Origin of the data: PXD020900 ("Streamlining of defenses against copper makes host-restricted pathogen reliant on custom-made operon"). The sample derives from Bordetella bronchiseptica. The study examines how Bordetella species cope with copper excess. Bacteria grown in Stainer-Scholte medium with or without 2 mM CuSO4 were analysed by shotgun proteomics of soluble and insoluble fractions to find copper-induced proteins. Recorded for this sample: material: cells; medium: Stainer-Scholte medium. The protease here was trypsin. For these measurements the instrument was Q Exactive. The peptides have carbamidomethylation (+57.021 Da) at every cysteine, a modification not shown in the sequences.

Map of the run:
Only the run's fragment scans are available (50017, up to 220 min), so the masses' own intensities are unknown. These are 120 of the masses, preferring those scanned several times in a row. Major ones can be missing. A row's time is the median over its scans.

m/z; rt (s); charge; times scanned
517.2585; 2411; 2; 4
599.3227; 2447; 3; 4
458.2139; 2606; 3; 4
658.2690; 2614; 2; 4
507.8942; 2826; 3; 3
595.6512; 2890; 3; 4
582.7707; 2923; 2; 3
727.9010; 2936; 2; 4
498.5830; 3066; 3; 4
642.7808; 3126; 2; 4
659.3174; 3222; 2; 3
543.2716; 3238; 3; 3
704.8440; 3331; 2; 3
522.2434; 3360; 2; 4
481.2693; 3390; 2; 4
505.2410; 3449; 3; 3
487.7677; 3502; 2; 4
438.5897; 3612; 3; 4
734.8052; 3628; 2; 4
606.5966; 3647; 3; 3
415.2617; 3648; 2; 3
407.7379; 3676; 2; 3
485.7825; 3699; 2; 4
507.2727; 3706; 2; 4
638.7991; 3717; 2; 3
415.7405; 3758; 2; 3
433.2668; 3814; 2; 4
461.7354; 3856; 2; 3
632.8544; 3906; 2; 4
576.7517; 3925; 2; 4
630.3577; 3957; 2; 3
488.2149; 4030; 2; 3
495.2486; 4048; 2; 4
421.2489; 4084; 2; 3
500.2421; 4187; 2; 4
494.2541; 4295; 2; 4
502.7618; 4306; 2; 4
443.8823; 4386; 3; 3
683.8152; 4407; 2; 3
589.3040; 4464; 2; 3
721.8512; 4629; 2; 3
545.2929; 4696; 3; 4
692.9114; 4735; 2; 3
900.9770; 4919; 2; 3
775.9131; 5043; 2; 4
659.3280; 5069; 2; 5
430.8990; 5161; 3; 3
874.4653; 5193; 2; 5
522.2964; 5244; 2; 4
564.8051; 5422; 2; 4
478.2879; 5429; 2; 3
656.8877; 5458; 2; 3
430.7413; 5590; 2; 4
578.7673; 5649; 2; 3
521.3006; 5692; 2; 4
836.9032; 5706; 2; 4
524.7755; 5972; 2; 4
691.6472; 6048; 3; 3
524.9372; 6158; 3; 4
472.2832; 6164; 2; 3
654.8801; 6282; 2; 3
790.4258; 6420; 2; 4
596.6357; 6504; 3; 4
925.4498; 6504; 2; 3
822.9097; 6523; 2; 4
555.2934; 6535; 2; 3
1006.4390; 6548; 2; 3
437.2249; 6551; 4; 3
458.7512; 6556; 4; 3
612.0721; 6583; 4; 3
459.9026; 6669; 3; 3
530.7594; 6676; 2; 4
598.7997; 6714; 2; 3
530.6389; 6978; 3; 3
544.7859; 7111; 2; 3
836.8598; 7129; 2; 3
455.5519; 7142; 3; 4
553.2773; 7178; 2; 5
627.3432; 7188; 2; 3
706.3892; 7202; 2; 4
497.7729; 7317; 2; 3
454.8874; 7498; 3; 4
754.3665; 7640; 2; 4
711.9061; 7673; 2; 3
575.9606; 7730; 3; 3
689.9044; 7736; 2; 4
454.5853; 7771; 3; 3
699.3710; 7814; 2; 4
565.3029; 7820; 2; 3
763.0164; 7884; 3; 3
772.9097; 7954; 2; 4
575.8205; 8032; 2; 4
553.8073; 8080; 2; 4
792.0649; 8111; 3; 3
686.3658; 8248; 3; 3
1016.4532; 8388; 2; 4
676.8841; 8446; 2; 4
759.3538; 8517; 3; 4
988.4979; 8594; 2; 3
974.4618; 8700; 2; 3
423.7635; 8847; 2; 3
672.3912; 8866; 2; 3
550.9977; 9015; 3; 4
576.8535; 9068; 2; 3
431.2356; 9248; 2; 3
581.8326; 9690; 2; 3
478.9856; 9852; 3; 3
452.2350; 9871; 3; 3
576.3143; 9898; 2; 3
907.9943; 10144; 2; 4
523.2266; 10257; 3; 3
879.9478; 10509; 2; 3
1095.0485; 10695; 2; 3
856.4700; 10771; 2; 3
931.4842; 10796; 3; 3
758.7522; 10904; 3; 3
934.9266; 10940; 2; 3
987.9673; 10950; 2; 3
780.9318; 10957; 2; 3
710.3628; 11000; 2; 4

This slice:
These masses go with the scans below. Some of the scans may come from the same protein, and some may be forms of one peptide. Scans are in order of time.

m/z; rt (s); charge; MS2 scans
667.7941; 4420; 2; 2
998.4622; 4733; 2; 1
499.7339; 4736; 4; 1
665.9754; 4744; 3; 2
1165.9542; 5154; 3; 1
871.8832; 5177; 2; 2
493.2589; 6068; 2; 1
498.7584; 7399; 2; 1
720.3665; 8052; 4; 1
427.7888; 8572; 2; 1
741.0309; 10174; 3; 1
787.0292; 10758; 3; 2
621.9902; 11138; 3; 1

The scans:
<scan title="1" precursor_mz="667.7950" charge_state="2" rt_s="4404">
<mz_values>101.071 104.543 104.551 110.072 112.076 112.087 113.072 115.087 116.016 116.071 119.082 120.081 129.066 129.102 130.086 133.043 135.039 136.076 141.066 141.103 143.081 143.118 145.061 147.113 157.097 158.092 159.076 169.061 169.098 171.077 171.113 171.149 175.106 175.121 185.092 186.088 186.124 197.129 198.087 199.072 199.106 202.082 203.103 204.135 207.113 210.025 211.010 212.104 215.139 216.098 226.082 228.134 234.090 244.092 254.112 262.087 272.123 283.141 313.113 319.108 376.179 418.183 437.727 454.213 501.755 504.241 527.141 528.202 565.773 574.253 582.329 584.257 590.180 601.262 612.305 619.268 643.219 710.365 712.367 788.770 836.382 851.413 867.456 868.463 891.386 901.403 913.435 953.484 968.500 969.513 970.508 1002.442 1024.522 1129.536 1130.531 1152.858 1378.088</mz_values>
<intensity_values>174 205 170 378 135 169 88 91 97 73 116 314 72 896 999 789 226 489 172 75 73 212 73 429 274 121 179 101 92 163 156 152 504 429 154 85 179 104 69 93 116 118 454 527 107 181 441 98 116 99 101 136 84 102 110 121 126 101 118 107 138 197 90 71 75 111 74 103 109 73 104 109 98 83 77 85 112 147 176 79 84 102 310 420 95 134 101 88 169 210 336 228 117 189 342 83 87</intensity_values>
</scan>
Peak assignments: nothing assigned
Sequence: unassigned

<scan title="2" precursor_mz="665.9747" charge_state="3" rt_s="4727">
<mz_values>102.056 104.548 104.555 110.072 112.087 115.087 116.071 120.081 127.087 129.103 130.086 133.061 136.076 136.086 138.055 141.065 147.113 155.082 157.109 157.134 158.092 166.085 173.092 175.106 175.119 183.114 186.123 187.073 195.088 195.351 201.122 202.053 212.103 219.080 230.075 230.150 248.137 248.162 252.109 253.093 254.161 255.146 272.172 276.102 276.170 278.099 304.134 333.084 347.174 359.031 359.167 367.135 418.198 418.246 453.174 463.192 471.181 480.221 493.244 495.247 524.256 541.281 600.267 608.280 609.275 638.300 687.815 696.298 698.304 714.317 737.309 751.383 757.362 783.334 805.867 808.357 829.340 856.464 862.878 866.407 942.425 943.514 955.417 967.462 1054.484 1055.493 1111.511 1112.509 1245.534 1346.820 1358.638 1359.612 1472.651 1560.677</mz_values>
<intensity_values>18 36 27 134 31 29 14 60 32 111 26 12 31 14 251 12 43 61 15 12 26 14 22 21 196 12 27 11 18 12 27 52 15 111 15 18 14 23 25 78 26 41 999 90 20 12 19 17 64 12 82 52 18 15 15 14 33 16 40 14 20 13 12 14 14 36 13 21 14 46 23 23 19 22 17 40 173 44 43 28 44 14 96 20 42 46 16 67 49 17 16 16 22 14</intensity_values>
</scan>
Peak assignments:
110.072  immonium H
112.087  immonium R-NH3
127.087  internal PG-CO
155.082  internal PG
157.109  y1-H2O
158.092  y1-NH3
175.119  y1
183.114  internal LS-H2O
201.122  internal LS
230.075  internal ND
252.109  internal NH
253.093  internal HD
254.161  y2-H2O
255.146  y2-NH3
272.172  y2
359.167  b3
367.135  internal NHD
471.181  internal PGSND
480.221  internal DLNH
524.256  y4
600.267  b6
638.300  y5
696.298  b7-H2O
714.317  b7
751.383  y6
829.340  b8
862.878  b16++
866.407  y7
942.425  b9
967.462  y8
1054.484  y9
1055.493  y9 13C
1112.509  b11-H2O
1245.534  b12
1472.651  b14
Sequence: DSRPGSNDLSTDLNHDPR
Estimated probability: 99%
Other contenders: none
Source protein: Aspartate carbamoyltransferase (pyrB_1, A0ABR4RD14)

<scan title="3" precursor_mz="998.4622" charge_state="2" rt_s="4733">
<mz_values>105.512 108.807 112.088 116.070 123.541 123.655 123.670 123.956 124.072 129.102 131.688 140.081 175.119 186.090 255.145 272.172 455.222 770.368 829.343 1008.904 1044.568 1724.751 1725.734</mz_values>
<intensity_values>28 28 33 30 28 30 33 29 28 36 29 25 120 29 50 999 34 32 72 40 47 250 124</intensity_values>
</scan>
The same neutral mass as scan 2, in a different charge state and at about the same time. Recurring here: that scan's b8, y1 and y2.
Peak assignments:
112.088  immonium R-NH3
175.119  y1
255.145  y2-NH3
272.172  y2
829.343  b8
1724.751  b16
Sequence: DSRPGSNDLSTDLNHDPR
Estimated probability: 60%
Other contenders: none
Source protein: Aspartate carbamoyltransferase (pyrB_1, A0ABR4RD14), if the peptide is right

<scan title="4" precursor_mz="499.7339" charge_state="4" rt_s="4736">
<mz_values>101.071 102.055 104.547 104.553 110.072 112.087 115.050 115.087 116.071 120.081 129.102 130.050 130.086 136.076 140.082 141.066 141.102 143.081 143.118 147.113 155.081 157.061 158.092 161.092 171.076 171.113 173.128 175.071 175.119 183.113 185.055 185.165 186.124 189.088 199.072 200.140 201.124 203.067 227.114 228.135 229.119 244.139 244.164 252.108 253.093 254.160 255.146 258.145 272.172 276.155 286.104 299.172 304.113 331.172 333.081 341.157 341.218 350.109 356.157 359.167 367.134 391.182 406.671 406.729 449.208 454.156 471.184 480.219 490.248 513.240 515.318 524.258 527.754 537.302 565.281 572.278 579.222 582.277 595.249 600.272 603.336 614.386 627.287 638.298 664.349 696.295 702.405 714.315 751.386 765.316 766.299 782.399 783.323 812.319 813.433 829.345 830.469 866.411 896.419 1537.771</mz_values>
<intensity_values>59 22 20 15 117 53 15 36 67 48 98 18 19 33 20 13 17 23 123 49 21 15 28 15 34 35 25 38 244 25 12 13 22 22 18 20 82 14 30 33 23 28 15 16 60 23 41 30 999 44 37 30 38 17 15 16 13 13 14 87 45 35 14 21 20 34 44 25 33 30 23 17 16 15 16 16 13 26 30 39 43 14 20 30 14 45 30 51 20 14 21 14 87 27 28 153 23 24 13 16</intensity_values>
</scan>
Same neutral mass as scan 2, at another charge and at about the same time. Shared peaks include that scan's b7, b8, y1, y2, y4, y5, y6 and y7.
Peak assignments:
110.072  immonium H
112.087  immonium R-NH3
155.081  internal PG
158.092  y1-NH3
161.092  internal ST-CO
171.076  internal ST-H2O
173.128  internal LS-CO
175.071  a2
175.119  y1
183.113  internal LS-H2O
185.055  b2-H2O
189.088  internal ST
200.140  internal LN-CO
201.124  internal LS
203.067  b2
228.135  internal LN
229.119  internal DL
244.139  internal SR
252.108  internal NH
253.093  internal HD
254.160  y2-H2O
255.146  y2-NH3
272.172  y2
286.104  internal STD-H2O
304.113  internal STD
331.172  a3
341.157  b3-H2O
356.157  internal PGSN
359.167  b3
367.134  internal NHD
471.184  internal PGSND
480.219  internal DLNH
513.240  b5
524.258  y4
527.754  y9++
572.278  a6
600.272  b6
638.298  y5
714.315  b7
751.386  y6
812.319  b8-NH3
829.345  b8
866.411  y7
Sequence: DSRPGSNDLSTDLNHDPR
Estimated probability: 99%
Other contenders: none
Source protein: Aspartate carbamoyltransferase (pyrB_1, A0ABR4RD14)

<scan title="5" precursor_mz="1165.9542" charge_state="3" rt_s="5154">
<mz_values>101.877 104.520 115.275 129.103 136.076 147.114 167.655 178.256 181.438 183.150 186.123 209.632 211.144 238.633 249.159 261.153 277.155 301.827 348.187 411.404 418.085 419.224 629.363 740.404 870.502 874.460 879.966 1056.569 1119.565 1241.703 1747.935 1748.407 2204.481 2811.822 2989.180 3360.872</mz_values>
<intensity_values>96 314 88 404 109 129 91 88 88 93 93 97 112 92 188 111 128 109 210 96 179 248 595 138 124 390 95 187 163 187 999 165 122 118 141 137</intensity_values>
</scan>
Peak assignments: nothing assigned
Sequence: unassigned

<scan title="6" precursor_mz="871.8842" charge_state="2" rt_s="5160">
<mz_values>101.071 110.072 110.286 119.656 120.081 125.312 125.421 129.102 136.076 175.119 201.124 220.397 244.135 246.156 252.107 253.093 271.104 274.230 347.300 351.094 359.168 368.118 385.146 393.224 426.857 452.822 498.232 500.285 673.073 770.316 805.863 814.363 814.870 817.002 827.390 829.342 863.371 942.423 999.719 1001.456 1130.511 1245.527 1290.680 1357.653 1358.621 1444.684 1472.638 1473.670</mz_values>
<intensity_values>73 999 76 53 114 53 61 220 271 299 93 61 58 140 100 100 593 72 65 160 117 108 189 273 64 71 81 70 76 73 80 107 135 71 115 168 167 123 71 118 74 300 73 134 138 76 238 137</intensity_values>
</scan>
Relative to scan 2, this peptide measures about 253.15 Da lighter. Shared peaks include scan 2's b3, b8, b9, b12 and b14. Shifted by that mass: scan 2's y4 to 271.104 (y2 here), y5 to 385.146 (y3 here), y6 to 498.232 (y4 here).
Peak assignments:
110.072  immonium H
201.124  internal LS
252.107  internal NH
253.093  y2-H2O
271.104  y2
359.168  b3
368.118  y3-NH3
385.146  y3
498.232  y4
805.863  y15-NH3++
814.363  y15++
814.870  y15++ 13C
829.342  b8
863.371  precursor-NH3++
942.423  b9
1130.511  b11
1245.527  b12
1358.621  b13
1472.638  b14
Sequence: DSRPGSNDLSTDLNHD
Estimated probability: 99%
Other contenders: none
Source protein: Aspartate carbamoyltransferase (pyrB_1, A0ABR4RD14)

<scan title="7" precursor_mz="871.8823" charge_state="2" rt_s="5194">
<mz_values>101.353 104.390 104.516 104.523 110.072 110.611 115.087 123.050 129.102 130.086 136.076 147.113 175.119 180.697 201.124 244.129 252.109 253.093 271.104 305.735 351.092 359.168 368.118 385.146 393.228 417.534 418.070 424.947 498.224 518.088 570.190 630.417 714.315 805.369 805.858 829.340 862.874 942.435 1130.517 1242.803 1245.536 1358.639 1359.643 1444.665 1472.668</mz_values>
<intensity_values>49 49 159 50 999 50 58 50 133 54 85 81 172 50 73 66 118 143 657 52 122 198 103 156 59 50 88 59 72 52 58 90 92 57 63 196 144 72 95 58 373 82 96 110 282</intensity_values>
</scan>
The same precursor as scan 6. Shared peaks include that scan's b9, b11, b12, b13, b14, y2, y3 and y4.
Peak assignments:
110.072  immonium H
201.124  internal LS
252.109  internal NH
253.093  y2-H2O
271.104  y2
359.168  b3
368.118  y3-NH3
385.146  y3
498.224  y4
714.315  b7
805.369  b15++
805.858  y15-NH3++
829.340  b8
862.874  precursor-H2O++
942.435  b9
1130.517  b11
1245.536  b12
1358.639  b13
1359.643  b13 13C
1444.665  a14
1472.668  b14
Sequence: DSRPGSNDLSTDLNHD
Estimated probability: 99%
Other contenders: none
Source protein: Aspartate carbamoyltransferase (pyrB_1, A0ABR4RD14)

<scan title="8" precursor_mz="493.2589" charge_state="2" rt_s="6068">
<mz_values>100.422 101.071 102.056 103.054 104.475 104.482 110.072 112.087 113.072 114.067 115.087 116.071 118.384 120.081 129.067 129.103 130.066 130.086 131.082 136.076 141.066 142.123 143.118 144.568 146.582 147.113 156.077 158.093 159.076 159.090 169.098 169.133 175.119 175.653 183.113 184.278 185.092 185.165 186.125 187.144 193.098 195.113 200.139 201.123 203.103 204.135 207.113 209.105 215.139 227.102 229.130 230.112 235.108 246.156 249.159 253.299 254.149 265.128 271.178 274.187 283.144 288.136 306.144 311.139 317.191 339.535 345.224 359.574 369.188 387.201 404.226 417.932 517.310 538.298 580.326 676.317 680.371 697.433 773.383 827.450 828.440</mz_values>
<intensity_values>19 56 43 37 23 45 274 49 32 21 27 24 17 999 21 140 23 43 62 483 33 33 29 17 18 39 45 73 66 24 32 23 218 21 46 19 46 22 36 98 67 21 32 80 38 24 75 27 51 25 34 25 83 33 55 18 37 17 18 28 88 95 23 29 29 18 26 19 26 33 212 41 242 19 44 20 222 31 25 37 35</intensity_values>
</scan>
Peak assignments:
112.087  immonium R-NH3
120.081  immonium F
131.082  a2
136.076  immonium Y
141.066  b2-H2O
158.093  y1-NH3
159.076  b2
175.119  y1
183.113  internal IS-H2O
201.123  internal IS
207.113  internal SF-CO
229.130  y2-NH3
230.112  internal SAA
235.108  internal SF
246.156  y2
283.144  internal FY-CO
288.136  b3-H2O
306.144  b3
311.139  internal FY
317.191  y3
387.201  y4-NH3
404.226  y4
517.310  y5
680.371  y6
827.450  y7
Sequence: ASFYISAAR
Estimated probability: 99%
Other contenders: none
Source protein: Probable GTP-binding protein EngB (engB, Q7WR92)

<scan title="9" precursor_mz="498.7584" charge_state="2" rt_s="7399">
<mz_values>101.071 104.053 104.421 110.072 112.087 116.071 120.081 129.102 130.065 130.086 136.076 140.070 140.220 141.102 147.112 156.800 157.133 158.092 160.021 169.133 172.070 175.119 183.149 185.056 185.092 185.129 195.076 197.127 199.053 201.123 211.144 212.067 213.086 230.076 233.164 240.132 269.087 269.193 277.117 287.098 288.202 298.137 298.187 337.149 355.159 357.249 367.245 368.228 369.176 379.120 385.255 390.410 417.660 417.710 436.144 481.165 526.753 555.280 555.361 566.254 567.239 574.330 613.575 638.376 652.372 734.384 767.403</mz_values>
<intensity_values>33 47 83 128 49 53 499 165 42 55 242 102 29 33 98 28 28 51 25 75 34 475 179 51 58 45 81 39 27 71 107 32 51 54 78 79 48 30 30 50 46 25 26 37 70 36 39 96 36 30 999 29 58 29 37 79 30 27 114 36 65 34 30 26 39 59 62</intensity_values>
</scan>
Peak assignments:
101.071  immonium Q
112.087  immonium R-NH3
158.092  y1-NH3
175.119  y1
185.092  a2
195.076  b2-H2O
213.086  b2
287.098  internal DNG
288.202  y2
367.245  y3-H2O
368.228  y3-NH3
385.255  y3
481.165  b5-H2O
555.361  y5
652.372  y6-NH3
767.403  y7-NH3
Sequence: [Gln->pyro-Glu]-QTDNGIPIR
Estimated probability: 99%
Other contenders: none
Source protein: Aspartate carbamoyltransferase (pyrB_1, A0ABR4RD14)

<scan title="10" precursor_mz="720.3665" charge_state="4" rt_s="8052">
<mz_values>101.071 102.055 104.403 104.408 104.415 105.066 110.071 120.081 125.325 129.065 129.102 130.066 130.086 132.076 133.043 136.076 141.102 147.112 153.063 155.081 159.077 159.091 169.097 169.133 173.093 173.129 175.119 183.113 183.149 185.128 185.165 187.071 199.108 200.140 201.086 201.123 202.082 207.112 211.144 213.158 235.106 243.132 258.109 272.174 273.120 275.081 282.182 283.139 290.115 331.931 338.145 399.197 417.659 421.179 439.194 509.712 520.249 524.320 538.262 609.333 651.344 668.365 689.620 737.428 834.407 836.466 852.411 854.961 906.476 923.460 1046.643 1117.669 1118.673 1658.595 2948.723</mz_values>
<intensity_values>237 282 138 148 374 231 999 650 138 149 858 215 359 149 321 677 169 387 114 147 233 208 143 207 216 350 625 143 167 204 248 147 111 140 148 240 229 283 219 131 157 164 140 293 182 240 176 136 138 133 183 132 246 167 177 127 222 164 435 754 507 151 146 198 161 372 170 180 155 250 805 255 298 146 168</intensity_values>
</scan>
Peak assignments: nothing assigned
Sequence: none found
Part of the spectrum fits: AEHTVISNASCTTNCLAPLVKPLHDK [z=4] - y1 147.112, b2 201.086, b3 338.145, y3 399.197, b4 439.194, b5 538.262, y5 609.333, b6 651.344, y6 737.428, b9 923.460, y10 1117.669

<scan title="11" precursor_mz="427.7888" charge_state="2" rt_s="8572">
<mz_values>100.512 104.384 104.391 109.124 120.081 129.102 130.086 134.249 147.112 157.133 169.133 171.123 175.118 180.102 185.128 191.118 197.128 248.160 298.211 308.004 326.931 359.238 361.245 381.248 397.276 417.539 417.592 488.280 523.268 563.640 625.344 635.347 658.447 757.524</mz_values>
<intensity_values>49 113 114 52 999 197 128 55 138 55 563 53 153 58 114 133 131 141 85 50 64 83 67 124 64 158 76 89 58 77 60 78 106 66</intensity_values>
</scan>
Peak assignments:
129.102  y1-H2O
130.086  y1-NH3
147.112  y1
169.133  a2
197.128  b2
248.160  y2
298.211  internal LAL
361.245  y3
381.248  b4
658.447  y6
Sequence: PVLALLTK
Estimated probability: 99%
Other contenders: none
Source protein: Probable GTP-binding protein EngB (engB, Q7WR92)

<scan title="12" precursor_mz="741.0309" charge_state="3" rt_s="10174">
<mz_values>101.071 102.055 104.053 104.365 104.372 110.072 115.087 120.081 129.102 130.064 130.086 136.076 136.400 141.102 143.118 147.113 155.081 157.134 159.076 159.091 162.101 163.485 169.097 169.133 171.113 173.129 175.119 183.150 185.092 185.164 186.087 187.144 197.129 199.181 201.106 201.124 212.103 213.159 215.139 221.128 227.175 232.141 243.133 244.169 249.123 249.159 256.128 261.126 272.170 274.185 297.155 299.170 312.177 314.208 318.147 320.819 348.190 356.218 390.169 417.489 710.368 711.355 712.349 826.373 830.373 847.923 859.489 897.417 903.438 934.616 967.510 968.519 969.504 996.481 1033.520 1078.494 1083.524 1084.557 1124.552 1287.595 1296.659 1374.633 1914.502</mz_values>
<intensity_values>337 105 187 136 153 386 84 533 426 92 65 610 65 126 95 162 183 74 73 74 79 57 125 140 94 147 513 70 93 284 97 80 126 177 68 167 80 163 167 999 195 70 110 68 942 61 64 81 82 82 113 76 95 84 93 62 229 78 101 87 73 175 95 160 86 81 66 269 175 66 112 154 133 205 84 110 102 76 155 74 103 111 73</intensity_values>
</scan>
Peak assignments:
101.071  immonium Q
102.055  immonium E
104.053  immonium M
110.072  immonium H
120.081  immonium F
136.076  immonium Y
143.118  internal VA-CO
155.081  internal PG
171.113  internal VA
175.119  y1
185.164  internal VL-CO
187.144  internal LT-CO
197.129  internal LT-H2O
213.159  internal VL
215.139  internal LT
221.128  a2
249.123  b2
256.128  internal TPG
299.170  internal QVA
312.177  y2
314.208  internal VLT
348.190  b3
711.355  y6
826.373  y7
830.373  y15++
897.417  y8
996.481  y9
1124.552  y10
1287.595  y11
1374.633  y12
Sequence: TFVLTPGMSYQVADQAEAHR
Estimated probability: 99%
Other contenders: none
Source protein: N-acetyltransferase YedL (L490_1158, A0ABR4R8H8)

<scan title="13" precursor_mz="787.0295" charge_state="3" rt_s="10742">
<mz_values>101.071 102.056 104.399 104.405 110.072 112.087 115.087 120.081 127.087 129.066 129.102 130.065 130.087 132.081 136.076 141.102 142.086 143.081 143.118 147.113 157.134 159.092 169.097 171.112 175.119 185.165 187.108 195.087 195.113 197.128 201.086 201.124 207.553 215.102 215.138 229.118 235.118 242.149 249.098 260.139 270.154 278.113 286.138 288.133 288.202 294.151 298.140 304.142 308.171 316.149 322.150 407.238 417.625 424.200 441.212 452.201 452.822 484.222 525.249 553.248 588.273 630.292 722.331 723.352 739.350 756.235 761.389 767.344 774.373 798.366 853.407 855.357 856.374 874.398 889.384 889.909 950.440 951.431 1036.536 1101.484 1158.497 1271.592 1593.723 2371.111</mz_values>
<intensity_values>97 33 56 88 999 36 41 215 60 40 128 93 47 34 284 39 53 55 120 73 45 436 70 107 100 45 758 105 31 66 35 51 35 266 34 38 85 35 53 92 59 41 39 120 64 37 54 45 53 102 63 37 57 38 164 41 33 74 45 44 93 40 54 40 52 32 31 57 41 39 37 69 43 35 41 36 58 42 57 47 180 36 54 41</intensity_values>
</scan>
Peak assignments:
101.071  immonium Q
110.072  immonium H
120.081  immonium F
143.118  internal IG-CO
159.092  immonium W
171.112  internal IG
187.108  a2
195.087  internal HG
201.124  internal VT
215.102  b2
229.118  y2-H2O
235.118  internal HP
260.139  internal TW-CO
286.138  y3-H2O
288.133  internal TW
298.140  b3-H2O
304.142  internal HPS-H2O
308.171  internal HIG
316.149  b3
322.150  internal HPS
441.212  y4
452.201  internal WQH
484.222  b4-H2O
553.248  internal TWQH
588.273  y5
630.292  b5
739.350  y14-H2O++
767.344  b6
774.373  y7
951.431  b8
1101.484  y10
1158.497  y11
1271.592  y12
Sequence: DVTWQHPSHIGPDDSVFHGLD
Estimated probability: 99%
Other contenders: none
Source protein: Aspartate carbamoyltransferase (pyrB_1, A0ABR4RD14)

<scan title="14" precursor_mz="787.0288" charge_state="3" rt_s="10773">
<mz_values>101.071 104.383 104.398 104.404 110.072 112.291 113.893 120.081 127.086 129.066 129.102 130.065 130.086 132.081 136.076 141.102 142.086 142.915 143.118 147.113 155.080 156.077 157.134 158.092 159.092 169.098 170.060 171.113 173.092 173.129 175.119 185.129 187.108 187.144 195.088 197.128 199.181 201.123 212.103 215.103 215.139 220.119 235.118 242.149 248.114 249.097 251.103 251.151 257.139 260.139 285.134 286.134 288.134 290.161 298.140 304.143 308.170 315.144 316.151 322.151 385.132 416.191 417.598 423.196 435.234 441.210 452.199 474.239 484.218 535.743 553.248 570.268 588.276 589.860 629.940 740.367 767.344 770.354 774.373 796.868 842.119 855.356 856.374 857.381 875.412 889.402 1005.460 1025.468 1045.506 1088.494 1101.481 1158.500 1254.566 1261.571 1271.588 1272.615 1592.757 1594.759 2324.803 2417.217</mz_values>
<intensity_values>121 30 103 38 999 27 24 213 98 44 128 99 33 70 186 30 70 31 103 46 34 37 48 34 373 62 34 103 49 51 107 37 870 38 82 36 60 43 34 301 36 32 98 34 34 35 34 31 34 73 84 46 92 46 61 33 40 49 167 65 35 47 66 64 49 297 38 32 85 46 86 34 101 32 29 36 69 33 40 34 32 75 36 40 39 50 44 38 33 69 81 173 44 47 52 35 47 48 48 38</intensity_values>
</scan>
Same precursor as scan 13. Shared peaks include that scan's b3, b6, y4, y5, y7, y10, y11 and y12.
Peak assignments:
101.071  immonium Q
110.072  immonium H
120.081  immonium F
127.086  internal GP-CO
143.118  internal IG-CO
155.080  internal GP
159.092  immonium W
171.113  internal IG
173.129  internal VT-CO
187.108  a2
195.088  internal HG
201.123  internal VT
212.103  y4-H2O++
215.103  b2
235.118  internal HP
251.151  internal HI
257.139  internal FH-CO
260.139  internal TW-CO
285.134  internal FH
288.134  internal TW
298.140  b3-H2O
304.143  internal HPS-H2O
308.170  internal HIG
315.144  internal WQ
316.151  b3
322.151  internal HPS
385.132  internal GPDD
416.191  internal TWQ
423.196  y4-H2O
435.234  internal PSHI
441.210  y4
452.199  internal WQH
484.218  b4-H2O
535.743  b9-H2O++
553.248  internal TWQH
570.268  y5-H2O
588.276  y5
767.344  b6
774.373  y7
796.868  y15++
889.402  y8
1088.494  b9
1101.481  y10
1158.500  y11
1271.588  y12
Sequence: DVTWQHPSHIGPDDSVFHGLD
Estimated probability: 99%
Other contenders: none
Source protein: Aspartate carbamoyltransferase (pyrB_1, A0ABR4RD14)

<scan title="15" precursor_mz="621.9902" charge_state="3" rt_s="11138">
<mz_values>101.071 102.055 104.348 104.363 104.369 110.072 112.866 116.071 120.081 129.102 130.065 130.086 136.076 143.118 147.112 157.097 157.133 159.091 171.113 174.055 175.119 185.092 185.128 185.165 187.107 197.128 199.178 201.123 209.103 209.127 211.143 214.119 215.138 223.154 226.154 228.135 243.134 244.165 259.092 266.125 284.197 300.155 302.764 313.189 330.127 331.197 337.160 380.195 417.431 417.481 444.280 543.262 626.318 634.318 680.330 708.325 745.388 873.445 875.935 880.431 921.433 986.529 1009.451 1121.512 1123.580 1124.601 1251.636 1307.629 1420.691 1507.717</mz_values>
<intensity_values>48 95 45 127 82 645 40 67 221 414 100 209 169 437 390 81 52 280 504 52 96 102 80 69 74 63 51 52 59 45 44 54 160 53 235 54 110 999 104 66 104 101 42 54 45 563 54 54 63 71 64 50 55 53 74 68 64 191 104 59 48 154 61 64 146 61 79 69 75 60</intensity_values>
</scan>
Peak assignments:
102.055  immonium E
110.072  immonium H
129.102  y1-H2O
130.086  y1-NH3
143.118  a2
147.112  y1
157.097  y3-H2O++
159.091  immonium W
171.113  b2
185.092  internal SP
201.123  internal IS
209.103  internal AH
215.138  internal LE-CO
226.154  y2-H2O
243.134  internal LE
244.165  y2
259.092  internal EE
266.125  internal GAH
284.197  b3
300.155  internal GLE
313.189  y3-H2O
330.127  internal EEA
331.197  y3
337.160  internal AGAH
380.195  internal HIE
444.280  y4
626.318  y11++
873.445  y7
875.935  y16++
986.529  y8
1123.580  y9
1251.636  y11
1420.691  b13
Sequence: IGLEEAGAHIENWISPK
Estimated probability: 99%
Other contenders: none
Source protein: Probable GTP-binding protein EngB (engB, Q7WR92)

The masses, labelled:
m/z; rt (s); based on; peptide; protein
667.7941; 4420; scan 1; unknown; -
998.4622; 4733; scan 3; DSRPGSNDLSTDLNHDPR (uncertain); Aspartate carbamoyltransferase (A0ABR4RD14), if the peptide is right
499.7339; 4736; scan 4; DSRPGSNDLSTDLNHDPR; Aspartate carbamoyltransferase (A0ABR4RD14)
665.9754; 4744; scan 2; DSRPGSNDLSTDLNHDPR; Aspartate carbamoyltransferase (A0ABR4RD14)
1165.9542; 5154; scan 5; unknown; -
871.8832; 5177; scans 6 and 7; DSRPGSNDLSTDLNHD; Aspartate carbamoyltransferase (A0ABR4RD14)
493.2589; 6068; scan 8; ASFYISAAR; engB
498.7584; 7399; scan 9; [Gln->pyro-Glu]-QTDNGIPIR; Aspartate carbamoyltransferase (A0ABR4RD14)
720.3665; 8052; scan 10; unknown; -
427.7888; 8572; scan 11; PVLALLTK; engB
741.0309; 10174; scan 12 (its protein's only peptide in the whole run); TFVLTPGMSYQVADQAEAHR; N-acetyltransferase YedL (A0ABR4R8H8) (rests on one peptide)
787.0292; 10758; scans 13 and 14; DVTWQHPSHIGPDDSVFHGLD; Aspartate carbamoyltransferase (A0ABR4RD14)
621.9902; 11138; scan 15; IGLEEAGAHIENWISPK; engB

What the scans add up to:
- Scans 2, 4, 6, 7, 9, 13 and 14: 4 peptides of Aspartate carbamoyltransferase (pyrB_1, A0ABR4RD14). These scans cover residues 374-391, 397-405 and 425-445 of its 445 residues. Scan 3 may belong here too.
- Scans 8, 11 and 15: 3 peptides of Probable GTP-binding protein EngB (engB, Q7WR92). These scans cover residues 7-15, 144-151 and 188-204 of its 207 residues.